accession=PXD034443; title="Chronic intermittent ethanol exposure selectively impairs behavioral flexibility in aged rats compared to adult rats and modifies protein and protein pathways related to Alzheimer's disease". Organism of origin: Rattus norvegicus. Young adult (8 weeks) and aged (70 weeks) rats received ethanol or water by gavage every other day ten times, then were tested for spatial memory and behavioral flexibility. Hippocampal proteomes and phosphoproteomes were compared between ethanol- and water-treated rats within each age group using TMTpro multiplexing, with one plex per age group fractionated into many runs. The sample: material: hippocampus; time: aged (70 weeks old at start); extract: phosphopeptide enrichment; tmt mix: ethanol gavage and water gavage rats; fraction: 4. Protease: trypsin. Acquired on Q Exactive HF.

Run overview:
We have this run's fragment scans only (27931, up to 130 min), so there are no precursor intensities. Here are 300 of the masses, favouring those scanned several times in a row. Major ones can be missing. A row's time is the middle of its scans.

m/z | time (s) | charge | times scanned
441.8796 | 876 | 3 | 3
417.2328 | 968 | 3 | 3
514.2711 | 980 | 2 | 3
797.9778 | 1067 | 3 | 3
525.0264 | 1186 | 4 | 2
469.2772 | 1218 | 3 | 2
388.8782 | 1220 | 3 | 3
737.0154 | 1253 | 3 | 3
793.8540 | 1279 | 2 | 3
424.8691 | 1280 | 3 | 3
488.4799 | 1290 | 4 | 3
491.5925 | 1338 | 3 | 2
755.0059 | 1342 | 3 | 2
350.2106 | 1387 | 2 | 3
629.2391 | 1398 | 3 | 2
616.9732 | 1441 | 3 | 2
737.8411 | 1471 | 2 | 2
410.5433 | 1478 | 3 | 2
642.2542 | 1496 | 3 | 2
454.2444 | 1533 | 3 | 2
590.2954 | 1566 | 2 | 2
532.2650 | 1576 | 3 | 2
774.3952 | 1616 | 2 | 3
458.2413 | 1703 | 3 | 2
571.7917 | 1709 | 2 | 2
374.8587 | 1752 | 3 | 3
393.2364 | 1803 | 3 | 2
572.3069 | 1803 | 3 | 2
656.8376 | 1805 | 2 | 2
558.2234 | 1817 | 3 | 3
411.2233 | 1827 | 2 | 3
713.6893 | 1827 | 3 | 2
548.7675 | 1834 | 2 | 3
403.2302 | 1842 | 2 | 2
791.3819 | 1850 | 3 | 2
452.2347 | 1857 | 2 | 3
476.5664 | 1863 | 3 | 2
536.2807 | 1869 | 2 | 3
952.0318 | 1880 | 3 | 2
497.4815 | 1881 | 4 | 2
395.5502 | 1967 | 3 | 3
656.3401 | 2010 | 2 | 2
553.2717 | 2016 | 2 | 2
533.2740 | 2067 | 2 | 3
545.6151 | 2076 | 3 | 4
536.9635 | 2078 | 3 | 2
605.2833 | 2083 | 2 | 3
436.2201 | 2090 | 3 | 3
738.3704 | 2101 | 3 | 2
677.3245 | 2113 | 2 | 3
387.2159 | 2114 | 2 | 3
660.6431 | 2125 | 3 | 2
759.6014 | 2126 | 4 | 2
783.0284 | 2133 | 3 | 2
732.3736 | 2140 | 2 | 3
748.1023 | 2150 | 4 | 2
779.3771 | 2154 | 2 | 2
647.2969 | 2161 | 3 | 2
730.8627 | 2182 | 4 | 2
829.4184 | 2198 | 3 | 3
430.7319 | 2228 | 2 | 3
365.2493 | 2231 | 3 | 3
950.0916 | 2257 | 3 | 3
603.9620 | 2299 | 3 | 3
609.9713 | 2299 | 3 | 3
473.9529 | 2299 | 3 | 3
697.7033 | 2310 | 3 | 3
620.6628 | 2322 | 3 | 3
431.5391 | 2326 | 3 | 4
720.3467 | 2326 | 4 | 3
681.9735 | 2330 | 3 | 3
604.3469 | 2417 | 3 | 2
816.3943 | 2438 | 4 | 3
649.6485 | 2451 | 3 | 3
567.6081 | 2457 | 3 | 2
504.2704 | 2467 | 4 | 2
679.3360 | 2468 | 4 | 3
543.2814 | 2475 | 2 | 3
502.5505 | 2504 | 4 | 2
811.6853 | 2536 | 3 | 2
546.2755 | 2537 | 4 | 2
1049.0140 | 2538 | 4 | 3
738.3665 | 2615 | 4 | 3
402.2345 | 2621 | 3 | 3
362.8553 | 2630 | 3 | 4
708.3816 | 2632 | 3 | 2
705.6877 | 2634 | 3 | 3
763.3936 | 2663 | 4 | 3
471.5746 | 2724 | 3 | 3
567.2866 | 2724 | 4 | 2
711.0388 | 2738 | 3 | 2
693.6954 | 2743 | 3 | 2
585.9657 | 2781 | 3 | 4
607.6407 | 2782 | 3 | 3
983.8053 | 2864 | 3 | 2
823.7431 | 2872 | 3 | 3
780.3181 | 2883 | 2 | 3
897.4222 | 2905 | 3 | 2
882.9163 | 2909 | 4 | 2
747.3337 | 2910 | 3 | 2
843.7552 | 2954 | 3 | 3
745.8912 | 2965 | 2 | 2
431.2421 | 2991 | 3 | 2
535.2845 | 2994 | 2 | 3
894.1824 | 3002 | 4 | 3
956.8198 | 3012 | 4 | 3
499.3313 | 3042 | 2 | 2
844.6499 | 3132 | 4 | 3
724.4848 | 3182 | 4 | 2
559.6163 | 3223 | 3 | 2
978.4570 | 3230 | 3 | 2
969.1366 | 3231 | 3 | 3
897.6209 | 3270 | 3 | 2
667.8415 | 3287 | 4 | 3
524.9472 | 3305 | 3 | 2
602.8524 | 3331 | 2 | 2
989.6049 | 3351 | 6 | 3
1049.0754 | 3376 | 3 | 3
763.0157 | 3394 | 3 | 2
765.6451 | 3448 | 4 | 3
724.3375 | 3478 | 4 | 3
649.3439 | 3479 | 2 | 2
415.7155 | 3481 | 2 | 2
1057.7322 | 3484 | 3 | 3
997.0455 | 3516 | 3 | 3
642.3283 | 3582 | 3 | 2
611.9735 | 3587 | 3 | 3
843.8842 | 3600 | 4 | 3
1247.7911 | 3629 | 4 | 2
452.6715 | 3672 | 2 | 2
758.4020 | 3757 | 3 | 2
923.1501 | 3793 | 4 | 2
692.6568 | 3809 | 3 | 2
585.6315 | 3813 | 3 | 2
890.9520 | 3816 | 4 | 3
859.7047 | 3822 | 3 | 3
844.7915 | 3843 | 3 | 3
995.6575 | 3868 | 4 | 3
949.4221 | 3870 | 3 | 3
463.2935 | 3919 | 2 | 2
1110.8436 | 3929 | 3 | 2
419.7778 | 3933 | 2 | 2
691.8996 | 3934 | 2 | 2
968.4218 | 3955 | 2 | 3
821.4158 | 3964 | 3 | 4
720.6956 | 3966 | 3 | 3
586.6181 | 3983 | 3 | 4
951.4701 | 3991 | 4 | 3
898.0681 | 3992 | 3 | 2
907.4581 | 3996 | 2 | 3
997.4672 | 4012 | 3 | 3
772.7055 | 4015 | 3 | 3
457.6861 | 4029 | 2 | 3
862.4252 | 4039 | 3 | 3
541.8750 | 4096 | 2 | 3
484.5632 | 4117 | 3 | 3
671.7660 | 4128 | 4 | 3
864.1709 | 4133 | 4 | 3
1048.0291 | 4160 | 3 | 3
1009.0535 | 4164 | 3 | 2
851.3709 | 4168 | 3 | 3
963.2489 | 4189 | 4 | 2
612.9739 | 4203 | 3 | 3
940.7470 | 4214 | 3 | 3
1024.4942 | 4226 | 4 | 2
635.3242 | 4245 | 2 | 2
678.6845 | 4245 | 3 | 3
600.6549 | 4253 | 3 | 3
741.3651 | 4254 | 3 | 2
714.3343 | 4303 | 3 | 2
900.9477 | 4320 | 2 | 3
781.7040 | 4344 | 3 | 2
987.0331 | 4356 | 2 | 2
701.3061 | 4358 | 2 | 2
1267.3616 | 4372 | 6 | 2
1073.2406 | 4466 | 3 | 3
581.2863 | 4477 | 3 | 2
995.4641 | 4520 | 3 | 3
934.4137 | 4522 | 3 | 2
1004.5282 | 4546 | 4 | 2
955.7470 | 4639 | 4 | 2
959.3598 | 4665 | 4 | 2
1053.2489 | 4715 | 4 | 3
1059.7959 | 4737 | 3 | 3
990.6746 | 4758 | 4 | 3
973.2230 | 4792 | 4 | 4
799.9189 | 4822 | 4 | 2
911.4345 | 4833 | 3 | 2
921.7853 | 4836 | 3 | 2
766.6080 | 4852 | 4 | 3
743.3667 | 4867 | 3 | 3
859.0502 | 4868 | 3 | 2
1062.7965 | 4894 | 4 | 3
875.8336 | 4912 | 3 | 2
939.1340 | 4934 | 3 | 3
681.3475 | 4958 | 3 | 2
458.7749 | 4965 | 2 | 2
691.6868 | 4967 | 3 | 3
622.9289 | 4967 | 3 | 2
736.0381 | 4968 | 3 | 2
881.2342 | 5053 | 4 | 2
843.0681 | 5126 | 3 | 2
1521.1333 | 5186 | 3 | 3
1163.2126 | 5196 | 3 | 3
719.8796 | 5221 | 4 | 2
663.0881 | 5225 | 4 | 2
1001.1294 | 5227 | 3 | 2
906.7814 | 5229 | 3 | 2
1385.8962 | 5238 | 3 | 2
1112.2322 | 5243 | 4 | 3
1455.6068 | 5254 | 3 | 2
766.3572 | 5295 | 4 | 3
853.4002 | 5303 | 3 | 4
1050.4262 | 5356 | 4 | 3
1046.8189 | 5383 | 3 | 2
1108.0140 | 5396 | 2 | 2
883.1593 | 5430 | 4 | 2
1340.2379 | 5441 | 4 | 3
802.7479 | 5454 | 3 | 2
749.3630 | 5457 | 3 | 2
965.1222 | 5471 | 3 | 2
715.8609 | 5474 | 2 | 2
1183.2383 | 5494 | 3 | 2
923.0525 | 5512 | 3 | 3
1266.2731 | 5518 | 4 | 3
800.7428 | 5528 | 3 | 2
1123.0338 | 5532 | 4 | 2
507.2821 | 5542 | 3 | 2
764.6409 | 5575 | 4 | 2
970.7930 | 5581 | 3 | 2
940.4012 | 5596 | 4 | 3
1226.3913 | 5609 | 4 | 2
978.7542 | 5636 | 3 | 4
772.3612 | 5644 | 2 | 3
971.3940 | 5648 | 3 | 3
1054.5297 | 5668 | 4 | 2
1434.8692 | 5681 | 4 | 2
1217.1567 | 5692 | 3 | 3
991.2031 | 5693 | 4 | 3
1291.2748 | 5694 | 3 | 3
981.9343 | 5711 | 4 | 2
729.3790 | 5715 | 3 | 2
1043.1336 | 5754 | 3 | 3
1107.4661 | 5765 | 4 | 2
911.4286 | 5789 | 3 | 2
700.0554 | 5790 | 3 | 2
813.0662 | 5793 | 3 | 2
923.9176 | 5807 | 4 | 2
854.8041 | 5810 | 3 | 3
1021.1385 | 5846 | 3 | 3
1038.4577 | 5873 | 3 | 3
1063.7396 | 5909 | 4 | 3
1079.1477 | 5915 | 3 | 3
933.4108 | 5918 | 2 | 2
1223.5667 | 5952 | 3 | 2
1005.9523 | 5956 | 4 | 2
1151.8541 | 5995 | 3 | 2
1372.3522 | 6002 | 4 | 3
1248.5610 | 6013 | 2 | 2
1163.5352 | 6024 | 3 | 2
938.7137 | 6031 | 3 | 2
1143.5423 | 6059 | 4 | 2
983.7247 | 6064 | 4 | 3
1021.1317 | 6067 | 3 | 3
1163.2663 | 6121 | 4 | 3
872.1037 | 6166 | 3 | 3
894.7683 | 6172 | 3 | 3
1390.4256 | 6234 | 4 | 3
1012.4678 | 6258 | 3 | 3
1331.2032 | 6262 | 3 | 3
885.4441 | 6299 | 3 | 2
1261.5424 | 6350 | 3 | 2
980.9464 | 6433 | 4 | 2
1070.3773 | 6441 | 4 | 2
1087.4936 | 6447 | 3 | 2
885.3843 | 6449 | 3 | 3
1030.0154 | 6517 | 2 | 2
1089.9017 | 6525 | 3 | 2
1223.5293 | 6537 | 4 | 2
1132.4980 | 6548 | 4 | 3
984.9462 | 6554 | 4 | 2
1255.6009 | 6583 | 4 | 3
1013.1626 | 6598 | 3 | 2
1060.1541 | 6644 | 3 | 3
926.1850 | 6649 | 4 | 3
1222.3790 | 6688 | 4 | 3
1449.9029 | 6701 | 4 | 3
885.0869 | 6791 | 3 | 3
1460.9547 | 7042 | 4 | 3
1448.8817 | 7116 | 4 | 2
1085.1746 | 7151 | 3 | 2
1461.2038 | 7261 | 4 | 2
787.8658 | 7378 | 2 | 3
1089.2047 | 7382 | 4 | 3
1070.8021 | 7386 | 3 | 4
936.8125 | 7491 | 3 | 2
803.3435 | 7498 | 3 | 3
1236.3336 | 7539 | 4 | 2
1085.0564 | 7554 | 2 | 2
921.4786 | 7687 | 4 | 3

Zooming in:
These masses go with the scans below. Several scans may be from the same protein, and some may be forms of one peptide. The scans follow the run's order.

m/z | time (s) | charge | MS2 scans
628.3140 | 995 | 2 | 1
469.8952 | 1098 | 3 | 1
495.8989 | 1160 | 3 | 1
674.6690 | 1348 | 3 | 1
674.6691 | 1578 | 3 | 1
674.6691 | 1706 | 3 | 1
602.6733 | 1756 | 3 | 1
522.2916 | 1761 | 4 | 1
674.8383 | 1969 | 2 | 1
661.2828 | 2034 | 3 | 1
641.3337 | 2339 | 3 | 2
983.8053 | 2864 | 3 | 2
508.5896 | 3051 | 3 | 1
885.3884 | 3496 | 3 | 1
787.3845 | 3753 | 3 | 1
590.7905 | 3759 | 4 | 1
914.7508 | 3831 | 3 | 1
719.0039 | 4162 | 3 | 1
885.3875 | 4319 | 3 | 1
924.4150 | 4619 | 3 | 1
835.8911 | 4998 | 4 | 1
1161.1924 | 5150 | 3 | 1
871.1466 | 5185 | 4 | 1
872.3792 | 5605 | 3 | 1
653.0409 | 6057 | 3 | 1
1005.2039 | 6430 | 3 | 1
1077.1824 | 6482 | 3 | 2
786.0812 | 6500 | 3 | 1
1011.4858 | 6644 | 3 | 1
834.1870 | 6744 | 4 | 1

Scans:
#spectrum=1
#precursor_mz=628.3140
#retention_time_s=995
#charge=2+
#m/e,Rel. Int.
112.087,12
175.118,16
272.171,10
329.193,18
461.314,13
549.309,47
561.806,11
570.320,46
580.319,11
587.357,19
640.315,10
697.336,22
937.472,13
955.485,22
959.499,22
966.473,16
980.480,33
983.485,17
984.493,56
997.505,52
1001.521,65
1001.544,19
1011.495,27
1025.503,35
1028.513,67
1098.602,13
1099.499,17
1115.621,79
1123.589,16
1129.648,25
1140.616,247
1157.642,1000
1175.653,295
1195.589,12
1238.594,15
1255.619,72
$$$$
Annotation: 175.12: y1 +R | 272.17: y2 +P | 329.19: y3 +G | 461.31: b1 +[+304.2071]-R | 640.32: y6-H3PO4 | 697.34: y7-H3PO4 | 587.36: b3-H3PO4 | 1255.62: precursor | 112.09: immonium R-NH3
Match: [+304.2071]-RGS[+79.9663]NQGPR (highly likely)
From: Metabotropic glycine receptor (Gpr158, D4A6L0)

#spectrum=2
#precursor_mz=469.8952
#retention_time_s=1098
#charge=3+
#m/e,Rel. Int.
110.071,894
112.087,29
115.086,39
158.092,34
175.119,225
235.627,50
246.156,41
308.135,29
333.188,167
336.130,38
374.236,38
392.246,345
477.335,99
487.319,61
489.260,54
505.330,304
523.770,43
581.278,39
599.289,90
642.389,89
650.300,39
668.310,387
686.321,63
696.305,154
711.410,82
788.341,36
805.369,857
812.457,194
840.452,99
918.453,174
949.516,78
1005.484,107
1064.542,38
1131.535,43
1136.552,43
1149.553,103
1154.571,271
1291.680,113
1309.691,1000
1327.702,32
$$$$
Annotation: 175.12: y1 +R | 246.16: y2 +A | 333.19: y3 +S | 235.63: y4++ +H | 599.29: y5 +E | 392.25: b1 +[+304.2071]-S | 505.33: b2 +I | 642.39: b3 +H | 158.09: y1-NH3 | 581.28: y5-H2O | 668.31: y6-H3PO4 | 805.37: y7-H3PO4 | 918.45: y8-H3PO4 | 487.32: b2-H2O | 711.41: b4-H3PO4 | 840.45: b5-H3PO4 | 489.26: b6-H3PO4++ | 1064.54: b7-H3PO4 | 477.34: a2 | 110.07: immonium H | 112.09: immonium R-NH3
Match: [+304.2071]-SIHS[+79.9663]EHSAR (almost certain)
From: Protein transport protein sec16 (Sec16a, A0A8I5ZTA3)

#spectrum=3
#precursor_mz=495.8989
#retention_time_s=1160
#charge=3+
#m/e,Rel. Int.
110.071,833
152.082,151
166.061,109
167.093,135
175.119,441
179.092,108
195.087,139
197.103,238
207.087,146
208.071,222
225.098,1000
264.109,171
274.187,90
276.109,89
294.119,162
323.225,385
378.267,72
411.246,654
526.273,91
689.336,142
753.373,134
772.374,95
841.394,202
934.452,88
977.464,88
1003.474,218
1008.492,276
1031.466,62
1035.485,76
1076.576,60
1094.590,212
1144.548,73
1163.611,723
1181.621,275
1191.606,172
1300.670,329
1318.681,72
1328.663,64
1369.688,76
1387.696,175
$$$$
Annotation: 175.12: y1 +R | 274.19: y2 +V | 411.25: y3 +H | 526.27: y4 +D | 689.34: y5 +Y | 772.37: y6-H3PO4 | 977.46: b6-H3PO4 | 110.07: immonium H
Match: [+304.2071]-SHST[+79.9663]YDHVR (about even); or [+304.2071]-S[+79.9663]HSTYDHVR (less likely); or [+304.2071]-SHS[+79.9663]TYDHVR (less likely)
The doubt is over which residue is modified.
From: Metabotropic glycine receptor (Gpr158, D4A6L0)

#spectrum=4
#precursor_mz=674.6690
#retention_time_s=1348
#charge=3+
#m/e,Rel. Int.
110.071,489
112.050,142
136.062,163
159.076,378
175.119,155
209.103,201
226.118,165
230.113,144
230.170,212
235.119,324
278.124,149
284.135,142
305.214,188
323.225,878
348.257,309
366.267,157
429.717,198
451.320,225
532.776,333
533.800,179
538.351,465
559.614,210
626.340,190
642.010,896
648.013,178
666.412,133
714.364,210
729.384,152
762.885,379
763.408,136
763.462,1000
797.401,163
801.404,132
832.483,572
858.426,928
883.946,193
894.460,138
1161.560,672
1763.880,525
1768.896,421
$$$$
Annotation: 451.32: y1 +K[+304.2071] | 538.35: y2 +S | 666.41: y3 +Q | 763.46: y4 +P | 729.38: b4 | 858.43: b5 +E | 429.72: b5++ | 832.48: y5-H3PO4 | 533.80: y7-H3PO4++ | 1161.56: b8-H3PO4 | 348.26: a1 | 642.01: precursor-H3PO4+++ | 226.12: int. PQ | 235.12: int. PH | 110.07: immonium H | 305.21: tag ion
Match: [+304.2071]-AHSEEPHS[+79.9663]PQSK[+304.2071] (almost certain)
From: Zinc phosphodiesterase ELAC protein 2 (Elac2, Q8CGS5)

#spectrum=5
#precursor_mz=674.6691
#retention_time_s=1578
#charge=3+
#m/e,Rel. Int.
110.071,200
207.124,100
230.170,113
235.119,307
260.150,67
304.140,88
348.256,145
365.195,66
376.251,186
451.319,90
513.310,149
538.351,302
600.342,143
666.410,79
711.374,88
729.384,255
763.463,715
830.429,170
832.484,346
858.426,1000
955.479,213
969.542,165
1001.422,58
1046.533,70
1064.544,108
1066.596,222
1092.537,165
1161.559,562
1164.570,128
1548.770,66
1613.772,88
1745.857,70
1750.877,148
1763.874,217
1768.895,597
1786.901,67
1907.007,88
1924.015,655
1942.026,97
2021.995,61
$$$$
Same precursor as scan 4, but 4 min later. Recurring here: that scan's b4, b5, y1, y2, y3 and y4.
Annotation: 451.32: y1 +K[+304.2071] | 538.35: y2 +S | 666.41: y3 +Q | 763.46: y4 +P | 1164.57: y7 +PHS[+79.9663] | 376.25: b1 +[+304.2071]-A | 513.31: b2 +H | 600.34: b3 +S | 729.38: b4 +E | 365.20: b4++ | 858.43: b5 +E | 955.48: b6 +P | 1092.54: b7 +H | 832.48: y5-H3PO4 | 969.54: y6-H3PO4 | 1066.60: y7-H3PO4 | 1548.77: y11-H3PO4 | 711.37: b4-H2O | 1161.56: b8-H3PO4 | 348.26: a1 | 830.43: a5 | 1064.54: a7 | 2022.00: precursor | 207.12: int. PH-CO | 235.12: int. PH | 110.07: immonium H
Match: [+304.2071]-AHSEEPHS[+79.9663]PQSK[+304.2071] (almost certain)
From: Zinc phosphodiesterase ELAC protein 2 (Elac2, Q8CGS5)

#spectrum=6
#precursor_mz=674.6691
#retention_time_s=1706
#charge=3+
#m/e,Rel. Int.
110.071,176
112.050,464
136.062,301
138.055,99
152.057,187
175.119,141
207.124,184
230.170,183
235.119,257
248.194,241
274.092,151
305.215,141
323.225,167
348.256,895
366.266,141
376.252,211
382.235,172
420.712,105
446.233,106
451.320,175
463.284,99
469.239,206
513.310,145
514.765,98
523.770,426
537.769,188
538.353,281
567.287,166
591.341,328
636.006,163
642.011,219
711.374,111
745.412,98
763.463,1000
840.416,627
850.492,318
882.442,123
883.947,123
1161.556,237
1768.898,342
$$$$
Same precursor as scan 5, but 2 min later. A modification may sit on another residue here, which would move the fragments between the two sites. Recurring here: that scan's b1, b2, y1, y2 and y4.
Annotation: 451.32: y1 +K[+304.2071] | 538.35: y2 +S | 763.46: y4 +PQ | 382.24: y4++ | 850.49: y5 +S | 376.25: b1 +[+304.2071]-A | 513.31: b2 +H | 711.37: b4-H3PO4 | 840.42: b5-H3PO4 | 420.71: b5-H3PO4++ | 469.24: b6-H3PO4++ | 537.77: b7-H3PO4++ | 1161.56: b8-H3PO4 | 348.26: a1 | 642.01: precursor-H3PO4+++ | 207.12: int. PH-CO | 235.12: int. PH | 110.07: immonium H | 305.22: tag ion
Match: [+304.2071]-AHS[+79.9663]EEPHSPQSK[+304.2071] (almost certain)
From: Zinc phosphodiesterase ELAC protein 2 (Elac2, Q8CGS5)

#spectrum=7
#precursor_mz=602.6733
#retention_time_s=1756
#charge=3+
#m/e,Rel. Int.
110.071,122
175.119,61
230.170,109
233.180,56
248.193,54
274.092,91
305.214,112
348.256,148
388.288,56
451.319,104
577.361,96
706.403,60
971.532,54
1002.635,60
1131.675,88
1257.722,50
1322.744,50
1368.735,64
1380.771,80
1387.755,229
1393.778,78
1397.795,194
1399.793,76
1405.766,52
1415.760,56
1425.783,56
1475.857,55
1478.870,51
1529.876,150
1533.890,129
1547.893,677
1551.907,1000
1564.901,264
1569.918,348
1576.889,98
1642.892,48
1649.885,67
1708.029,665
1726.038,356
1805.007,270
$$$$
Annotation: 451.32: y1 +K[+304.2071] | 1002.64: b3 +[+304.2071]-K[+304.2071]QH | 1131.68: b4 +E | 577.36: y3-H3PO4 | 706.40: y4-H3PO4 | 971.53: y6-H3PO4 | 1257.72: b6-H3PO4 | 110.07: immonium H | 305.21: tag ion
Match: [+304.2071]-K[+304.2071]QHEGS[+79.9663]K[+304.2071] (highly likely)
From: Serine--tRNA ligase, cytoplasmic (Sars1, Q6P799)

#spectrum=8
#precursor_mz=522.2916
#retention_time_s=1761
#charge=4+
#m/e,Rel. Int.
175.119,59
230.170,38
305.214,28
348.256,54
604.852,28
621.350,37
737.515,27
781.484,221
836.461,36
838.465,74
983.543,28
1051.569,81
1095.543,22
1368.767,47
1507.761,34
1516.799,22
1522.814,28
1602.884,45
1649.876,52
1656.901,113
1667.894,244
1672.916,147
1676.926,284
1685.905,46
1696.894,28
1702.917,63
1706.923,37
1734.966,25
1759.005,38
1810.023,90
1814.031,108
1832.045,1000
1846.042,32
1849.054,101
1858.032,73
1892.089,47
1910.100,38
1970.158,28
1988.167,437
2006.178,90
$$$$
Annotation: 175.12: y1 +R | 781.48: y4 +SSK[+304.2071] | 983.54: y6 +SD | 737.52: b1 +[+304.2071]-K[+304.2071] | 1814.03: b9-H3PO4 | 305.21: tag ion
Match: [+304.2071]-K[+304.2071]AQS[+79.9663]SDSSK[+304.2071]R (highly likely)
From: Vacuolar protein sorting-associated protein 51 homolog (Vps51, A6HZC7)

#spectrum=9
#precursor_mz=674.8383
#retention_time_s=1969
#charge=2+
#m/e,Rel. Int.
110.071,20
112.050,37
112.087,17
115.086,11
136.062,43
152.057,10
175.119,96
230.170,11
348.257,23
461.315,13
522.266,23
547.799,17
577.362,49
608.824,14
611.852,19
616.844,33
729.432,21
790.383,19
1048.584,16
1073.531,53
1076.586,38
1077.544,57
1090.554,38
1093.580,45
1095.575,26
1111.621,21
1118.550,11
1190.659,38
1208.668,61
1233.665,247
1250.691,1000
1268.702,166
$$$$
Annotation: 175.12: y1 +R | 522.27: y4 +FAE | 461.32: b1 +[+304.2071]-R | 790.38: y7-H3PO4 | 729.43: b4-H3PO4 | 1076.59: b7-H3PO4 | 112.09: immonium R-NH3
Match: [+304.2071]-RAQS[+79.9663]FAER (highly likely)
From: Phosphoribosyl pyrophosphate synthase-associated protein 2 (Prpsap2, O08618)

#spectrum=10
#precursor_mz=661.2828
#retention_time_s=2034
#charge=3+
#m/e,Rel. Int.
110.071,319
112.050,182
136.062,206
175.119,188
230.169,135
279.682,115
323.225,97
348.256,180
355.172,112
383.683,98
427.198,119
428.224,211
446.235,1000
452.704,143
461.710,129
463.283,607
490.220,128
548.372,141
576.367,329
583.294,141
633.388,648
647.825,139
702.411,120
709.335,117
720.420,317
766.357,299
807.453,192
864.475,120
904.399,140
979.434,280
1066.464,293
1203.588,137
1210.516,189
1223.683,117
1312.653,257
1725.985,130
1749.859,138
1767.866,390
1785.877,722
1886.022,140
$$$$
Annotation: 175.12: y1 +R | 446.24: y4 +PSS | 583.29: y5 +H | 463.28: b2 +[+304.2071]-GT | 576.37: b3 +L | 633.39: b4 +G | 720.42: b5 +S | 807.45: b6 +S | 864.48: b7 +G | 428.22: y4-H2O | 709.34: y7-H3PO4 | 355.17: y7-H3PO4++ | 766.36: y8-H3PO4 | 383.68: y8-H3PO4++ | 427.20: y9-H3PO4++ | 702.41: b5-H2O | 548.37: a3 | 110.07: immonium H
Match: [+304.2071]-GTLGSSGS[+79.9663]SGGS[+79.9663]HPSSR (highly likely); or [+304.2071]-GTLGSSGSS[+79.9663]GGS[+79.9663]HPSSR (less likely)
The doubt is over which residue is modified.
From: Abl-interactor 2 (Abi2, A0ABK0L5F0)

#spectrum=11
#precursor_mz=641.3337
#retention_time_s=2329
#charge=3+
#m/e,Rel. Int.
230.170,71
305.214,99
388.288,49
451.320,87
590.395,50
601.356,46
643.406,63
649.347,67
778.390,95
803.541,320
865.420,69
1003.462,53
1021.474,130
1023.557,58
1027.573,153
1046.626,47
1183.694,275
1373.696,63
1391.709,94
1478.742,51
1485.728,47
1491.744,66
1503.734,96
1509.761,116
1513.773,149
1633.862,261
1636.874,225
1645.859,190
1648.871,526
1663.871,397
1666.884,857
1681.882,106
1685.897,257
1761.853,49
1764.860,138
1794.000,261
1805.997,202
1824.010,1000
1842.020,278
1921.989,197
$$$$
Annotation: 451.32: y1 +K[+304.2071] | 803.54: y4 +PVR | 1503.73: y10 | 649.35: b3 +[+304.2071]-NTE | 778.39: b4 +E | 865.42: b5 +S | 590.40: y2-NH3 | 1046.63: y7-H3PO4 | 1485.73: y10-H2O | 1021.47: b7-H3PO4 | 1373.70: b10-H3PO4 | 1921.99: precursor | 305.21: tag ion
Match: [+304.2071]-NTEESSS[+79.9663]PVRK[+304.2071] (more likely than not); or [+304.2071]-NTEESS[+79.9663]SPVRK[+304.2071] (less likely)
The doubt is over which residue is modified.
From: Zinc finger CCCH type containing 13 (Zc3h13, E9PSN4)

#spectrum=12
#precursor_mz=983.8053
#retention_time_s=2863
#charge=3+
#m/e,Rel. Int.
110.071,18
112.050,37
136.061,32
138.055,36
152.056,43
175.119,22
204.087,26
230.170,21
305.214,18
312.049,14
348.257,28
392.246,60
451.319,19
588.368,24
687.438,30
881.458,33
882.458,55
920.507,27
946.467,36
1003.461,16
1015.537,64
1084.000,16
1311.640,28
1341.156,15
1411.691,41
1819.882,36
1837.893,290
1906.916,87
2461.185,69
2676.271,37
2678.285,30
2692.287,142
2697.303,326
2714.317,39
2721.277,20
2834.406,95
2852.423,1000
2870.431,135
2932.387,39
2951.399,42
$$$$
Annotation: 175.12: y1 +R | 881.46: y8 | 1411.69: y13 | 392.25: b1 +[+304.2071]-S | 588.37: b3 +PV | 687.44: b4 +V | 1015.54: b8-H3PO4 | 110.07: immonium H | 305.21: tag ion
Match: [+304.2071]-SPVVSGDS[+79.9663]PRGDTAQTEPQHLSGSR (about even); or [+304.2071]-SPVVS[+79.9663]GDSPRGDTAQTEPQHLSGSR (about even)
The doubt is over which residue is modified.
From: Lateral signaling target protein 2 homolog (Zfyve28, A0A8I5ZMR3)

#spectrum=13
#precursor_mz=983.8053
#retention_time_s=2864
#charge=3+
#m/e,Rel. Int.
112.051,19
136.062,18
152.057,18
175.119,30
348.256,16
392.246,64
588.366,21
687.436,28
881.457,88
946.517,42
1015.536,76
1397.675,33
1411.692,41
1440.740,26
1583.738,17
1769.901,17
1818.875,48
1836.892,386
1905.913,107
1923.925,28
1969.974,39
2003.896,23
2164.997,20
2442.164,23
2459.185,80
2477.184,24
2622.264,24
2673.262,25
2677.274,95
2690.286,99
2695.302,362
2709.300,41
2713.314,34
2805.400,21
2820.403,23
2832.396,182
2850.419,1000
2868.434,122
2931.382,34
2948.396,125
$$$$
Annotation: 175.12: y1 +R | 881.46: y8 | 1411.69: y13 | 1583.74: y15 +GD | 1836.89: y17 +PR | 2003.90: y18 +S[+79.9663] | 392.25: b1 +[+304.2071]-S | 588.37: b3 +PV | 687.44: b4 +V | 946.52: b7 +SGD | 1818.88: y17-H2O | 1905.91: y18-H3PO4 | 2165.00: y21-H3PO4 | 1015.54: b8-H3PO4 | 1440.74: b12-H3PO4
Match: [+304.2071]-SPVVSGDS[+79.9663]PRGDTAQTEPQHLSGSR (highly likely)
From: Lateral signaling target protein 2 homolog (Zfyve28, A0A8I5ZMR3)

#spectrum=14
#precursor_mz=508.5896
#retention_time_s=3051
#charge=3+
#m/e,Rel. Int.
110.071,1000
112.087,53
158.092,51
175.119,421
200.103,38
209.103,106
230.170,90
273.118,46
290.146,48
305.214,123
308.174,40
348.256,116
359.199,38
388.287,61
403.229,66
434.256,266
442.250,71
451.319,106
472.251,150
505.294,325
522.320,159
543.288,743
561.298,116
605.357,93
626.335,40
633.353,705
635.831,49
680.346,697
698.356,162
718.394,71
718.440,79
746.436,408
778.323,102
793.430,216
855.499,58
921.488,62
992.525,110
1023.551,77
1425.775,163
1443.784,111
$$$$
Annotation: 175.12: y1 +R | 290.15: y2 +D | 403.23: y3 +L | 778.32: y6 +HAS[+79.9663] | 434.26: b1 +[+304.2071]-E | 505.29: b2 +A | 633.35: b3 +Q | 746.44: b4 +L | 442.25: b5++ +H | 158.09: y1-NH3 | 273.12: y2-NH3 | 472.25: y4-H3PO4 | 543.29: y5-H3PO4 | 680.35: y6-H3PO4 | 793.43: y7-H3PO4 | 921.49: y8-H3PO4 | 992.53: y9-H3PO4 | 1023.55: b7-H3PO4 | 626.34: b9-H3PO4++ | 605.36: a3 | 718.44: a4 | 200.10: int. AQ | 209.10: int. HA | 110.07: immonium H | 112.09: immonium R-NH3 | 305.21: tag ion
Match: [+304.2071]-EAQLHAS[+79.9663]LDR (almost certain)
From: Coiled-coil domain containing 177 (Ccdc177, D4A8V2)

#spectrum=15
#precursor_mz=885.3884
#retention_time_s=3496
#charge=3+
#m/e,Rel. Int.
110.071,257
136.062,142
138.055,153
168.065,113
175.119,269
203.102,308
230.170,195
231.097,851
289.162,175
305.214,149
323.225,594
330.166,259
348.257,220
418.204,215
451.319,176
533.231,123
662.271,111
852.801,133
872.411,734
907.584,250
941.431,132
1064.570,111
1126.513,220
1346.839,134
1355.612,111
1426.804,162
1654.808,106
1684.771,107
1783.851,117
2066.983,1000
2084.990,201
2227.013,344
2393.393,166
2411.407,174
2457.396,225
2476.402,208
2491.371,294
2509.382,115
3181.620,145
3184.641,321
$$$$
Annotation: 175.12: y1 +R | 289.16: y2 +N | 418.20: y3 +E | 533.23: y4 +D | 662.27: y5 +E | 872.41: y7 +PL | 941.43: y8-H3PO4 | 1126.51: y10-H3PO4 | 1684.77: b12-H3PO4 | 110.07: immonium H | 305.21: tag ion
Match: [+304.2071]-TEVC[+57.0215]PWESHGQS[+79.9663]PLEDENR (highly likely)
From: Metabotropic glycine receptor (Gpr158, D4A6L0)

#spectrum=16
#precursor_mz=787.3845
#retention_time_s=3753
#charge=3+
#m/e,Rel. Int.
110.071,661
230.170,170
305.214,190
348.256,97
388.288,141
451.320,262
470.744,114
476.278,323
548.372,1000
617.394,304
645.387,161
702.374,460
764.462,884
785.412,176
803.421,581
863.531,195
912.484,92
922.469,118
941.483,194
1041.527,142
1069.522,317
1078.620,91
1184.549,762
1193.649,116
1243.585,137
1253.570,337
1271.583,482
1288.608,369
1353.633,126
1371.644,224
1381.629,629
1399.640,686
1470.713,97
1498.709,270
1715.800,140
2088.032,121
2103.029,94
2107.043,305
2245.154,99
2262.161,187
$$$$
Annotation: 451.32: y1 +K[+304.2071] | 548.37: y2 +P | 476.28: b2 +[+304.2071]-GN | 702.37: b4 +PE | 803.42: b5 +T | 470.74: b6++ +H | 1069.52: b7 +E | 1184.55: b8 +D | 1271.58: b9 +S | 1399.64: b10 +Q | 1498.71: b11 +V | 617.39: y3-H3PO4 | 764.46: y4-H3PO4 | 863.53: y5-H3PO4 | 1078.62: y7-H3PO4 | 1193.65: y8-H3PO4 | 785.41: b5-H2O | 922.47: b6-H2O | 1253.57: b9-H2O | 1381.63: b10-H2O | 1041.53: a7 | 1243.59: a9 | 1371.64: a10 | 1470.71: a11 | 110.07: immonium H | 305.21: tag ion
Match: [+304.2071]-GNPETHEDSQVFS[+79.9663]PK[+304.2071] (almost certain)
From: Zinc finger CCCH type containing 13 (Zc3h13, E9PSN4)

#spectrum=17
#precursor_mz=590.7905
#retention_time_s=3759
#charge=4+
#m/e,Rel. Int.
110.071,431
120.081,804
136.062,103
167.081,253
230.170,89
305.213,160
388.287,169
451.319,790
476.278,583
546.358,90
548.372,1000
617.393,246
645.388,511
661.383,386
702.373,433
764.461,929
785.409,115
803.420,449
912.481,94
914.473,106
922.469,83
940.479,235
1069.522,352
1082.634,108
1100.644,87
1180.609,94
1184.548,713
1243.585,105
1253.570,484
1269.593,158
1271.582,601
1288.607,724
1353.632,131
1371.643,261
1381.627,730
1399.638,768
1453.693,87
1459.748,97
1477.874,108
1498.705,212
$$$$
The same neutral mass as scan 16, at another charge and at about the same time. Recurring here: that scan's b5, b7, b8, b9, b10, b11, y1 and y2.
Annotation: 451.32: y1 +K[+304.2071] | 548.37: y2 +P | 476.28: b2 +[+304.2071]-GN | 702.37: b4 +PE | 803.42: b5 +T | 940.48: b6 +H | 1069.52: b7 +E | 1184.55: b8 +D | 1271.58: b9 +S | 1399.64: b10 +Q | 1498.71: b11 +V | 617.39: y3-H3PO4 | 764.46: y4-H3PO4 | 1459.75: y10-H3PO4 | 785.41: b5-H2O | 922.47: b6-H2O | 1253.57: b9-H2O | 1381.63: b10-H2O | 912.48: a6 | 1243.59: a9 | 1371.64: a10 | 110.07: immonium H | 120.08: immonium F | 305.21: tag ion
Match: [+304.2071]-GNPETHEDSQVFS[+79.9663]PK[+304.2071] (almost certain)
From: Zinc finger CCCH type containing 13 (Zc3h13, E9PSN4)

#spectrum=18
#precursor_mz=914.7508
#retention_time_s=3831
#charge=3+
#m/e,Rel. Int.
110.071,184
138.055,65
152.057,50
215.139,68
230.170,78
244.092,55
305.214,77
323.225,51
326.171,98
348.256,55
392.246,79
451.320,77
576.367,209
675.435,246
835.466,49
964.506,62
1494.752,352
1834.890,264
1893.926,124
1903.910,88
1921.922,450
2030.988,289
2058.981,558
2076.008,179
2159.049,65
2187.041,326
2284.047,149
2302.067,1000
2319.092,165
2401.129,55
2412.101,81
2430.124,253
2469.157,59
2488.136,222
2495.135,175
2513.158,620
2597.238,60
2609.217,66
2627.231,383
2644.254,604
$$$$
Annotation: 392.25: b1 +[+304.2071]-S | 576.37: b3 +LA | 675.44: b4 +V | 835.47: b5 +C[+57.0215] | 964.51: b6 +E | 1494.75: b11 | 1834.89: b15 | 1921.92: b16 +S | 2058.98: b17 +H | 2187.04: b18 +Q | 2302.07: b19 +D | 2430.12: b20 +Q | 215.14: y2-H3PO4 | 1903.91: b16-H2O | 2284.05: b19-H2O | 2412.10: b20-H2O | 2513.16: b21-H3PO4 | 1893.93: a16 | 2030.99: a17 | 2159.05: a18 | 244.09: int. QD | 110.07: immonium H | 305.21: tag ion
Match: [+304.2071]-SLAVC[+57.0215]EESSARPGGESHQDQT[+79.9663]L (more likely than not); or [+304.2071]-SLAVC[+57.0215]EESSARPGGES[+79.9663]HQDQTL (less likely)
The doubt is over which residue is modified.
From: a variant or close relative of cAMP regulated phosphoprotein 21 (Arpp21, A0A0G2JVX9)

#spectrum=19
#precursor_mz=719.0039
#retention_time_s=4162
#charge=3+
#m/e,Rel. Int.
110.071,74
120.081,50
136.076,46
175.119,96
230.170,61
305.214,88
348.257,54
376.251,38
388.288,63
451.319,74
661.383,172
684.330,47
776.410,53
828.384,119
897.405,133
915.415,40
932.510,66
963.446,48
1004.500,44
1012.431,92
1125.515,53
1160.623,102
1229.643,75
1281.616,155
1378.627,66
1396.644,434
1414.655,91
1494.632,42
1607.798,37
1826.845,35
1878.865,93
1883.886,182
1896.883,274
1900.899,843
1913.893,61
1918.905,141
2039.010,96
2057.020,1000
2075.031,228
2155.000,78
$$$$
Annotation: 175.12: y1 +R | 684.33: y6 | 828.38: y8 +GS | 1494.63: y13 | 376.25: b1 +[+304.2071]-A | 661.38: b4 +GLD | 776.41: b5 +D | 932.51: b6 +R | 1160.62: b8 +LD | 897.41: y9-H3PO4 | 1012.43: y10-H3PO4 | 1125.52: y11-H3PO4 | 1281.62: y12-H3PO4 | 1396.64: y13-H3PO4 | 1229.64: b9-H3PO4 | 1607.80: b13-H3PO4 | 348.26: a1 | 2155.00: precursor | 120.08: immonium F | 305.21: tag ion
Match: [+304.2071]-AGLDDRLDS[+79.9663]GSFSSTSR (highly likely)
From: Protein transport protein sec16 (Sec16a, A0A8I5ZTA3)

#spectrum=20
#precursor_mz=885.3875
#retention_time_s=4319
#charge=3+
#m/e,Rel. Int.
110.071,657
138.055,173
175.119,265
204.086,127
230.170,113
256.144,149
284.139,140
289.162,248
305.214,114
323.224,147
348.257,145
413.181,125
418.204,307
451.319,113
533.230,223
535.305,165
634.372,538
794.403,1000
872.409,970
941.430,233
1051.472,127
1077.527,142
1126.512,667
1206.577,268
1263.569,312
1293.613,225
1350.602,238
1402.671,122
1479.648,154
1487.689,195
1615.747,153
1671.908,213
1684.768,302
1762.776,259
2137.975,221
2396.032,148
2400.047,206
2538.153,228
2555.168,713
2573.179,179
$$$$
The same precursor as scan 15, but 14 min later. Shared peaks include that scan's y1, y2, y3, y4 and y7.
Annotation: 175.12: y1 +R | 289.16: y2 +N | 418.20: y3 +E | 533.23: y4 +D | 872.41: y7 +PLE | 535.31: b2 +[+304.2071]-TE | 634.37: b3 +V | 794.40: b4 +C[+57.0215] | 1077.53: b6 +PW | 1206.58: b7 +E | 1293.61: b8 +S | 1487.69: b10 +HG | 1615.75: b11 +Q | 941.43: y8-H3PO4 | 1126.51: y10-H3PO4 | 1263.57: y11-H3PO4 | 1350.60: y12-H3PO4 | 1479.65: y13-H3PO4 | 1762.78: y15-H3PO4 | 1684.77: b12-H3PO4 | 256.14: int. PW-CO | 284.14: int. PW | 413.18: int. PWE | 110.07: immonium H | 305.21: tag ion
Match: [+304.2071]-TEVC[+57.0215]PWESHGQS[+79.9663]PLEDENR (almost certain)
From: Metabotropic glycine receptor (Gpr158, D4A6L0)

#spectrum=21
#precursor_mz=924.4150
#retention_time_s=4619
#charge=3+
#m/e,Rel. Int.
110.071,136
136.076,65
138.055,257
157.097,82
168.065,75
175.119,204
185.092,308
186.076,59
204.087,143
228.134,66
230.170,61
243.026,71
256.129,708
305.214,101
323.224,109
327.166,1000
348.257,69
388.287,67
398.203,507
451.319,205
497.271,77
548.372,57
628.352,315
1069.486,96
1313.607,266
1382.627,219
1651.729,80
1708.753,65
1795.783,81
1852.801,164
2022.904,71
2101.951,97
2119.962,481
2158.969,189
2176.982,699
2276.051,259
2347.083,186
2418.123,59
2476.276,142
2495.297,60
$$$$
Annotation: 175.12: y1 +R | 628.35: y5 | 1313.61: y12 | 185.09: b2 +[+42.0106]-AA | 256.13: b3 +A | 327.17: b4 +A | 398.20: b5 +A | 497.27: b6 +V | 1382.63: y13-H3PO4 | 1651.73: y16-H3PO4 | 1708.75: y17-H3PO4 | 1795.78: y18-H3PO4 | 1852.80: y19-H3PO4 | 2022.90: y21-H3PO4 | 2119.96: y22-H3PO4 | 2176.98: y23-H3PO4 | 2276.05: y24-H3PO4 | 2347.08: y25-H3PO4 | 2418.12: y26-H3PO4 | 157.10: a2 | 228.13: a3
Match: [+42.0106]-AAAAAVGPGLGSGPGDS[+79.9663]PEGSEADAPERR (highly likely); or [+42.0106]-AAAAAVGPGLGSGPGDSPEGS[+79.9663]EADAPERR (less likely)
The doubt is over which residue is modified.
From: Vacuolar protein sorting-associated protein 51 homolog (Vps51, A6HZC7)

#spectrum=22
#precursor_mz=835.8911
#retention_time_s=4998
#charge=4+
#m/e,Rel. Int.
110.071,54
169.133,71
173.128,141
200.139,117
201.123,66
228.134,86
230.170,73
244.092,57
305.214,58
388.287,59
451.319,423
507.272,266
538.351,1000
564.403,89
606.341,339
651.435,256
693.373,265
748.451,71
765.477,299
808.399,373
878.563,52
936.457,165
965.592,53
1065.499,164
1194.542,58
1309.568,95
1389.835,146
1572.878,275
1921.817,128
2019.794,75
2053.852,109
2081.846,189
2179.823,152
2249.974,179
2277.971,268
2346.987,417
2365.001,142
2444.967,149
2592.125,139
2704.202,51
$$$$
Annotation: 451.32: y1 +K[+304.2071] | 538.35: y2 +S | 651.44: y3 +L | 765.48: y4 +N | 878.56: y5 +I | 965.59: y6 +S | 507.27: b2 +[+304.2071]-SD | 606.34: b3 +V | 693.37: b4 +S | 808.40: b5 +D | 936.46: b6 +Q | 1065.50: b7 +E | 1194.54: b8 +E | 1309.57: b9 +D | 2019.79: b14 | 2179.82: b15 +C[+57.0215] | 748.45: y4-NH3 | 1921.82: b14-H3PO4 | 2081.85: b15-H3PO4 | 2277.97: b17-H3PO4 | 2365.00: b18-H3PO4 | 2444.97: b18-H2O | 2592.13: b20-H3PO4 | 173.13: int. SI-CO | 200.14: int. IN-CO | 201.12: int. SI | 228.13: int. IN | 244.09: int. DQ | 305.21: tag ion
Match: [+304.2071]-SDVSDQEEDEES[+79.9663]ERC[+57.0215]PVSINLSK[+304.2071] (almost certain)
From: Pericentriolar material 1 (Pcm1, A0A8I5ZUW5)

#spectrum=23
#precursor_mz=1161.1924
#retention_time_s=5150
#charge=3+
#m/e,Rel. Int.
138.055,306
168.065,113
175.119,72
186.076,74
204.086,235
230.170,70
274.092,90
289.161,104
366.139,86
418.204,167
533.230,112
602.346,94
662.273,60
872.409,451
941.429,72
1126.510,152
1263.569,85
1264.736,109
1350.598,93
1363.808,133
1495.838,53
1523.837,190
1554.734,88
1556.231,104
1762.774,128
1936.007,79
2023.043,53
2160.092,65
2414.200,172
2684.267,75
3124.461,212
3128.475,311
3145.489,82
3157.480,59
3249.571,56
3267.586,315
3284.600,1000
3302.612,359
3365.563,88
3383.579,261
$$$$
Compared with scan 15, the neutral mass is about 827.41 Da heavier. Shared peaks include scan 15's y1, y2, y3, y4, y5 and y7.
Annotation: 175.12: y1 +R | 289.16: y2 +N | 418.20: y3 +E | 533.23: y4 +D | 662.27: y5 +E | 872.41: y7 +PL | 941.43: y8-H3PO4 | 1126.51: y10-H3PO4 | 1263.57: y11-H3PO4 | 1350.60: y12-H3PO4 | 1762.77: y15-H3PO4 | 2684.27: y20-H3PO4 | 602.35: b3-H3PO4 | 1264.74: b6-H3PO4 | 1363.81: b7-H3PO4 | 1523.84: b8-H3PO4 | 1936.01: b11-H3PO4 | 2023.04: b12-H3PO4 | 2160.09: b13-H3PO4
Match: [+304.2071]-S[+79.9663]IDK[+304.2071]TEVC[+57.0215]PWESHGQS[+79.9663]PLEDENR (almost certain)
From: Metabotropic glycine receptor (Gpr158, D4A6L0)

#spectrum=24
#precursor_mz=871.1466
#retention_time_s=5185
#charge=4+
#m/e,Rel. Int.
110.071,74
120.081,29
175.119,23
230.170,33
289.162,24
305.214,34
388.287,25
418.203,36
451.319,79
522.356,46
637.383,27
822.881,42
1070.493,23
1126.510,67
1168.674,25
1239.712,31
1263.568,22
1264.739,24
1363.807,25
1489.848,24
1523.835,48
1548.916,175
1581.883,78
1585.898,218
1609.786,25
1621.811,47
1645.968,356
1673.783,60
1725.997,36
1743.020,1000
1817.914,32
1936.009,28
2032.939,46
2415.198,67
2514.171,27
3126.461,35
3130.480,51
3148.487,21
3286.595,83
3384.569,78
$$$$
The same neutral mass as scan 23, in a different charge state. Shared peaks include that scan's y1, y2 and y3.
Annotation: 175.12: y1 +R | 289.16: y2 +N | 418.20: y3 +E | 1621.81: b8 | 1126.51: y10-H3PO4 | 1263.57: y11-H3PO4 | 1264.74: b6-H3PO4 | 1363.81: b7-H3PO4 | 1523.84: b8-H3PO4 | 1936.01: b11-H3PO4 | 110.07: immonium H | 305.21: tag ion
Match: [+304.2071]-S[+79.9663]IDK[+304.2071]TEVC[+57.0215]PWESHGQS[+79.9663]PLEDENR (more likely than not); or [+304.2071]-SIDK[+304.2071]T[+79.9663]EVC[+57.0215]PWESHGQS[+79.9663]PLEDENR (less likely)
The doubt is over which residue is modified.
From: Metabotropic glycine receptor (Gpr158, D4A6L0)

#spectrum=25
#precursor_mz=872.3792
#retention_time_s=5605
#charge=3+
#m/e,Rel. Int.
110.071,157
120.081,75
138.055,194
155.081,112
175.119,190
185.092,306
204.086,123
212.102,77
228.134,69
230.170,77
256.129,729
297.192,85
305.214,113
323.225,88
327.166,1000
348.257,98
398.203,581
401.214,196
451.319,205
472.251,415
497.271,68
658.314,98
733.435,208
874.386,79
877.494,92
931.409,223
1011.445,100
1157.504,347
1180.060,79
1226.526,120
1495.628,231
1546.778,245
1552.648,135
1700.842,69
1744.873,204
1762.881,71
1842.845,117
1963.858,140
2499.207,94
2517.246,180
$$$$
Against scan 21, this peptide measures about 156.11 Da lighter. The peaks in common include that scan's b2, b3, b4, b5, b6 and y1. Moved by the same mass: scan 21's y5 to 472.25 (y4 here), y12 to 1157.50 (y11 here).
Annotation: 175.12: y1 +R | 401.21: y3 +PE | 472.25: y4 +A | 658.31: y6 +AD | 874.39: y8 +SE | 931.41: y9 +G | 1157.50: y11 +PE | 185.09: b2 +[+42.0106]-AA | 256.13: b3 +A | 327.17: b4 +A | 398.20: b5 +A | 497.27: b6 +V | 1226.53: y12-H3PO4 | 1495.63: y15-H3PO4 | 1552.65: y16-H3PO4 | 1963.86: y21-H3PO4 | 228.13: a3 | 155.08: int. GP | 212.10: int. GPG
Match: [+42.0106]-AAAAAVGPGLGSGPGDS[+79.9663]PEGSEADAPER (almost certain)
From: Vacuolar protein sorting-associated protein 51 homolog (Vps51, A6HZC7)

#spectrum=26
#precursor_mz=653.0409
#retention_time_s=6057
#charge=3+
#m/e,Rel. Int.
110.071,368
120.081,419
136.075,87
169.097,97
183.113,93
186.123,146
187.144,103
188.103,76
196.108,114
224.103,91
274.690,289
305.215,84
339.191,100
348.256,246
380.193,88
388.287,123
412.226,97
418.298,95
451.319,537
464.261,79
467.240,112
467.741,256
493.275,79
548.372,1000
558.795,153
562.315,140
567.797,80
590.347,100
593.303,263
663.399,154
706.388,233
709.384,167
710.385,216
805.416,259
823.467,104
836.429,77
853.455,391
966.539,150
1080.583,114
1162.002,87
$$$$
Annotation: 451.32: y1 +K[+304.2071] | 548.37: y2 +P | 274.69: y2++ | 663.40: y3 +D | 464.26: b4 | 593.30: b5 +E | 706.39: b6 +L | 853.46: b7 +F | 966.54: b8 +L | 1080.58: b9 +N | 196.11: b2-H2O | 836.43: b7-NH3 | 186.12: a2 | 380.19: int. IHE | 493.28: int. IHEL | 110.07: immonium H | 120.08: immonium F | 305.22: tag ion
Match: NVIHELFLNTLDPK[+304.2071] (almost certain)
From: Acyl-CoA thioesterase 9 (Acot9, F7ETS0)

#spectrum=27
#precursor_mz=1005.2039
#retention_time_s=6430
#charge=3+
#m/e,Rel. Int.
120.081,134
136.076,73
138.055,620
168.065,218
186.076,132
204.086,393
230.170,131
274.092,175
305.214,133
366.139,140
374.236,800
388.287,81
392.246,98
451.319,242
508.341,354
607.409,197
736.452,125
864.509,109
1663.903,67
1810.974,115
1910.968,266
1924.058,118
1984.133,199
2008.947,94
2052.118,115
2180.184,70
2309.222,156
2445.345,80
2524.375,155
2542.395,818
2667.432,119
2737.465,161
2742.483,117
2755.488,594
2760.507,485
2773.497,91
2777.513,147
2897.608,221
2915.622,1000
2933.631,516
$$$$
Annotation: 451.32: y1 +K[+304.2071] | 508.34: y2 +G | 607.41: y3 +V | 736.45: y4 +E | 864.51: y5 +Q | 392.25: b1 +[+304.2071]-S | 2524.38: y21-H3PO4 | 1663.90: b14-H3PO4 | 1810.97: b15-H3PO4 | 1924.06: b16-H3PO4 | 2052.12: b17-H3PO4 | 2180.18: b18-H3PO4 | 2309.22: b19-H3PO4 | 120.08: immonium F | 305.21: tag ion
Match: [+304.2071]-SPPGS[+79.9663]ARPQELVGTFIQQEVGK[+304.2071] (less likely); or [+304.2071]-S[+79.9663]PPGSARPQELVGTFIQQEVGK[+304.2071] (less likely); or [+304.2071]-SPPGSARPQELVGT[+79.9663]FIQQEVGK[+304.2071] (less likely)
The doubt is over which residue is modified.
From: Protein transport protein sec16 (Sec16a, A0A8I5ZTA3)

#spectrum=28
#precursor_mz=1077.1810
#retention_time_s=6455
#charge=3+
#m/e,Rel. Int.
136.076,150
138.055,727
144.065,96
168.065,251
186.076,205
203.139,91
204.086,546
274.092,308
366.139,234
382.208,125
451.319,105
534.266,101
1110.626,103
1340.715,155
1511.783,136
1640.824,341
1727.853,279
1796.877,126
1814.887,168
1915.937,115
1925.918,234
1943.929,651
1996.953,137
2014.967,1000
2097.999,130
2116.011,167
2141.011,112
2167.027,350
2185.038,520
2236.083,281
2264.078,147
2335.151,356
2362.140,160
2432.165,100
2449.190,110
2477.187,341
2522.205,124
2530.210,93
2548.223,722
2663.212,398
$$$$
Annotation: 203.14: y2 +LA | 1110.63: b4 | 1340.72: b6 +TE | 1511.78: b8 +GN | 1640.82: b9 +E | 1727.85: b10 +S | 1814.89: b11 +S | 1943.93: b12 +E | 2014.97: b13 +A | 2116.01: b14 +T | 1796.88: b11-H2O | 1925.92: b12-H2O | 1996.95: b13-H2O | 2098.00: b14-H2O | 2185.04: b15-H3PO4 | 1915.94: a12 | 382.21: int. PVNA | 136.08: immonium Y
Match: [+304.2071]-DK[+304.2071]EETEGNESSEATS[+79.9663]PVNAIYSLA (more likely than not)
From: Neurofascin (Nfasc, P97685), if the peptide is right

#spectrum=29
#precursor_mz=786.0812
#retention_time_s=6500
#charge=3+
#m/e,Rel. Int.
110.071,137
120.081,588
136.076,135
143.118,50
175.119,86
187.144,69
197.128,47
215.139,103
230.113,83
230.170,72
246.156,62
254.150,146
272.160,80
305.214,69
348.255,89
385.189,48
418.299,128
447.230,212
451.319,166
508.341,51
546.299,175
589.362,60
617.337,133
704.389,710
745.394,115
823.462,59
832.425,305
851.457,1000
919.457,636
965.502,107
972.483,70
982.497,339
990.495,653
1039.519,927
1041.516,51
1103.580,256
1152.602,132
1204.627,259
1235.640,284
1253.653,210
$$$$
Annotation: 175.12: y1 +R | 246.16: y2 +A | 447.23: y4 +SN | 546.30: y5 +V | 617.34: y6 +A | 745.39: y7 +Q | 832.43: y8 +S | 919.46: y9 +S | 990.50: y10 +A | 1103.58: y11 +L | 1204.63: y12 +T | 418.30: b1 +[+304.2071]-L | 589.36: b3 +GN | 704.39: b4 +D | 851.46: b5 +F | 982.50: b6 +M | 1039.52: b7 +G | 1152.60: b8 +L | 1253.65: b9 +T | 972.48: y10-H2O | 1235.64: b9-H2O | 823.46: a5 | 187.14: int. LT-CO | 197.13: int. LT-H2O | 215.14: int. LT | 254.15: int. GLT-H2O | 272.16: int. GLT | 120.08: immonium F | 305.21: tag ion
Match: [+304.2071]-LGNDFMGLTLASSQAVSNAR (almost certain)
From: Glyoxalase domain-containing protein 4 (Glod4, Q5I0D1)

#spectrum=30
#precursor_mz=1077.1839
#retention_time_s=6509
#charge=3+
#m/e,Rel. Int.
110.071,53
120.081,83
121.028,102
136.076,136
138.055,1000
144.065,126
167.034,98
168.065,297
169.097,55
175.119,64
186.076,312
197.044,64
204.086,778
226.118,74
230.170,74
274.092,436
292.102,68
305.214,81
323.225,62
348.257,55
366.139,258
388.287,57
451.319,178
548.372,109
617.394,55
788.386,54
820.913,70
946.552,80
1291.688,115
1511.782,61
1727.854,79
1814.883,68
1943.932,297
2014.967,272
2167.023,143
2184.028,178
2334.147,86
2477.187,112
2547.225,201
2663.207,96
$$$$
Annotation: 1511.78: b8 | 820.91: b9++ +E | 1727.85: b10 +S | 1814.88: b11 +S | 1943.93: b12 +E | 2014.97: b13 +A | 136.08: immonium Y | 305.21: tag ion
Match: [+304.2071]-DK[+304.2071]EETEGNESSEATS[+79.9663]PVNAIYSLA (more likely than not); or [+304.2071]-DK[+304.2071]EETEGNESSEATSPVNAIYS[+79.9663]LA (less likely); or [+304.2071]-DK[+304.2071]EETEGNESSEAT[+79.9663]SPVNAIYSLA (less likely)
The doubt is over which residue is modified.
From: Neurofascin (Nfasc, P97685)

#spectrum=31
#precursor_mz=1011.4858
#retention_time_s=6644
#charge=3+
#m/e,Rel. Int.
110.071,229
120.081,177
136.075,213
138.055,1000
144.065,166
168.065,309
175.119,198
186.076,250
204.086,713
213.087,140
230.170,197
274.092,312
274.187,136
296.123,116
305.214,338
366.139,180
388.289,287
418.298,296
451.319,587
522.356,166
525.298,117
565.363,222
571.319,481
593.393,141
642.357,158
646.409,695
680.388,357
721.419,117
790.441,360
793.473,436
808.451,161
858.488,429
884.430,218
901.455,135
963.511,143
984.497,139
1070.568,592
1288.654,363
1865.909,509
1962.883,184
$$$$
Annotation: 175.12: y1 +R | 274.19: y2 +V | 571.32: y5 +PAE | 642.36: y6 +A | 1288.65: y12 | 1962.88: y18 | 418.30: b1 +[+304.2071]-I | 646.41: b3 +LD | 858.49: b5 +PD | 1070.57: b7 +PD | 884.43: y17-H3PO4++ | 120.08: immonium F | 305.21: tag ion
Match: [+304.2071]-ILDPDPDPPSPES[+79.9663]PTETFAAPAEVR (more likely than not); or [+304.2071]-ILDPDPDPPS[+79.9663]PESPTETFAAPAEVR (less likely)
The doubt is over which residue is modified.
From: Spindlin interactor and repressor of chromatin binding (Spindoc, A0A0G2KB48)

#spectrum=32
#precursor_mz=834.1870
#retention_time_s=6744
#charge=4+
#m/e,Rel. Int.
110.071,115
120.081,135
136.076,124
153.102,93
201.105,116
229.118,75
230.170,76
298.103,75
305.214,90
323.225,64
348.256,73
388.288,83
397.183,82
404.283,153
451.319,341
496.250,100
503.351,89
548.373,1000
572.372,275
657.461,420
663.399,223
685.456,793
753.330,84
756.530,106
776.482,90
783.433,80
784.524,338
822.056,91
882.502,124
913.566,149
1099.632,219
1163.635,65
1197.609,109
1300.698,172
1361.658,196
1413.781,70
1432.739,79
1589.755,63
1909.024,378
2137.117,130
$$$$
Annotation: 451.32: y1 +K[+304.2071] | 548.37: y2 +P | 663.40: y3 +D | 776.48: y4 +I | 1163.64: y7 +NSW | 1300.70: y8 +H | 1413.78: y9 +I | 1909.02: y14 | 2137.12: y16 +PM | 404.28: b1 +[+304.2071]-V | 503.35: b2 +V | 783.43: b4 +S[+79.9663]I | 882.50: b5 +V | 1197.61: b8 +EAD | 572.37: b3-H3PO4 | 685.46: b4-H3PO4 | 784.52: b5-H3PO4 | 913.57: b6-H3PO4 | 1099.63: b8-H3PO4 | 229.12: int. VE | 397.18: int. PNNA | 496.25: int. PNNAV | 110.07: immonium H | 305.21: tag ion
Match: [+304.2071]-VVS[+79.9663]IVEADPMPNNAVIHNSWIDPK[+304.2071] (almost certain)
From: G-protein coupled receptor 22 (Gpr22, D4A3U0)

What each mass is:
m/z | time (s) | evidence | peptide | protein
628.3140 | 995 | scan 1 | [+304.2071]-RGS[+79.9663]NQGPR | Gpr158
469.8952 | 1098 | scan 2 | [+304.2071]-SIHS[+79.9663]EHSAR | Sec16a
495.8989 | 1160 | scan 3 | [+304.2071]-SHST[+79.9663]YDHVR (site uncertain) | Gpr158
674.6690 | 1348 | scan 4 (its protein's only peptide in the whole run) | [+304.2071]-AHSEEPHS[+79.9663]PQSK[+304.2071] | Elac2 (rests on one peptide)
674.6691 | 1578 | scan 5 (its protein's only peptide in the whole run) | [+304.2071]-AHSEEPHS[+79.9663]PQSK[+304.2071] | Elac2 (rests on one peptide)
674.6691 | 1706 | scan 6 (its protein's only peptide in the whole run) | [+304.2071]-AHS[+79.9663]EEPHSPQSK[+304.2071] | Elac2 (rests on one peptide)
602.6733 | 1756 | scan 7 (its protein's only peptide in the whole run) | [+304.2071]-K[+304.2071]QHEGS[+79.9663]K[+304.2071] | Sars1 (rests on one peptide)
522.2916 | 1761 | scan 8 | [+304.2071]-K[+304.2071]AQS[+79.9663]SDSSK[+304.2071]R | Vps51
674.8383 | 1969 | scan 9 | [+304.2071]-RAQS[+79.9663]FAER | Prpsap2
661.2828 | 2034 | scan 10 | [+304.2071]-GTLGSSGS[+79.9663]SGGS[+79.9663]HPSSR (site uncertain) | Abi2
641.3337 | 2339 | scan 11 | [+304.2071]-NTEESSS[+79.9663]PVRK[+304.2071] (site uncertain) | Zc3h13
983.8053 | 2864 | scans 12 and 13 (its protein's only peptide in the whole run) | [+304.2071]-SPVVSGDS[+79.9663]PRGDTAQTEPQHLSGSR | Zfyve28 (rests on one peptide)
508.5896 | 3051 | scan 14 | [+304.2071]-EAQLHAS[+79.9663]LDR | Ccdc177
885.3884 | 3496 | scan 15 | [+304.2071]-TEVC[+57.0215]PWESHGQS[+79.9663]PLEDENR | Gpr158
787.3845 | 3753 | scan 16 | [+304.2071]-GNPETHEDSQVFS[+79.9663]PK[+304.2071] | Zc3h13
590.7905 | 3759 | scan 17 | [+304.2071]-GNPETHEDSQVFS[+79.9663]PK[+304.2071] | Zc3h13
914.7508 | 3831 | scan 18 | [+304.2071]-SLAVC[+57.0215]EESSARPGGESHQDQT[+79.9663]L (site uncertain) | a variant or close relative of Arpp21
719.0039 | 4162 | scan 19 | [+304.2071]-AGLDDRLDS[+79.9663]GSFSSTSR | Sec16a
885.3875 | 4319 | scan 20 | [+304.2071]-TEVC[+57.0215]PWESHGQS[+79.9663]PLEDENR | Gpr158
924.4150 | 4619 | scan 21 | [+42.0106]-AAAAAVGPGLGSGPGDS[+79.9663]PEGSEADAPERR (site uncertain) | Vps51
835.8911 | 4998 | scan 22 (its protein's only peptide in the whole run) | [+304.2071]-SDVSDQEEDEES[+79.9663]ERC[+57.0215]PVSINLSK[+304.2071] | Pcm1 (rests on one peptide)
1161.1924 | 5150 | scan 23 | [+304.2071]-S[+79.9663]IDK[+304.2071]TEVC[+57.0215]PWESHGQS[+79.9663]PLEDENR | Gpr158
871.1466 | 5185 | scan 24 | [+304.2071]-S[+79.9663]IDK[+304.2071]TEVC[+57.0215]PWESHGQS[+79.9663]PLEDENR (site uncertain) | Gpr158
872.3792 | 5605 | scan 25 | [+42.0106]-AAAAAVGPGLGSGPGDS[+79.9663]PEGSEADAPER | Vps51
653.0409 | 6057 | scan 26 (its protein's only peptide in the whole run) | NVIHELFLNTLDPK[+304.2071] | Acot9 (rests on one peptide)
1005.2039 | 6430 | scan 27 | [+304.2071]-SPPGS[+79.9663]ARPQELVGTFIQQEVGK[+304.2071] (site uncertain) | Sec16a
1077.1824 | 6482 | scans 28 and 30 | [+304.2071]-DK[+304.2071]EETEGNESSEATS[+79.9663]PVNAIYSLA (uncertain) | Nfasc, if the peptide is right
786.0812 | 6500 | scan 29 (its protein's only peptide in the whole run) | [+304.2071]-LGNDFMGLTLASSQAVSNAR | Glod4 (rests on one peptide)
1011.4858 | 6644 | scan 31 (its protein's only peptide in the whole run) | [+304.2071]-ILDPDPDPPSPES[+79.9663]PTETFAAPAEVR (site uncertain) | Spindoc (rests on one peptide)
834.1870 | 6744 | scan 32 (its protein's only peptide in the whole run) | [+304.2071]-VVS[+79.9663]IVEADPMPNNAVIHNSWIDPK[+304.2071] | Gpr22 (rests on one peptide)

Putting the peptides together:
- Scans 1, 3, 15, 20, 23 and 24: 4 peptides of Metabotropic glycine receptor (Gpr158, D4A6L0). These scans cover residues 237-244, 817-825 and 1061-1083 of its 1202 residues.
- Scans 2, 19 and 27: 3 peptides of Protein transport protein sec16 (Sec16a, A0A8I5ZTA3). These scans cover residues 385-401, 546-567 and 1350-1358 of its 2366 residues.
- Scans 8, 21 and 25: 3 peptides of Vacuolar protein sorting-associated protein 51 homolog (Vps51, A6HZC7). These scans cover residues 2-30 and 637-646 of its 782 residues.
- Scans 11, 16 and 17: 2 peptides of Zinc finger CCCH type containing 13 (Zc3h13, E9PSN4). These scans cover residues 104-114 and 1055-1069 of its 1728 residues.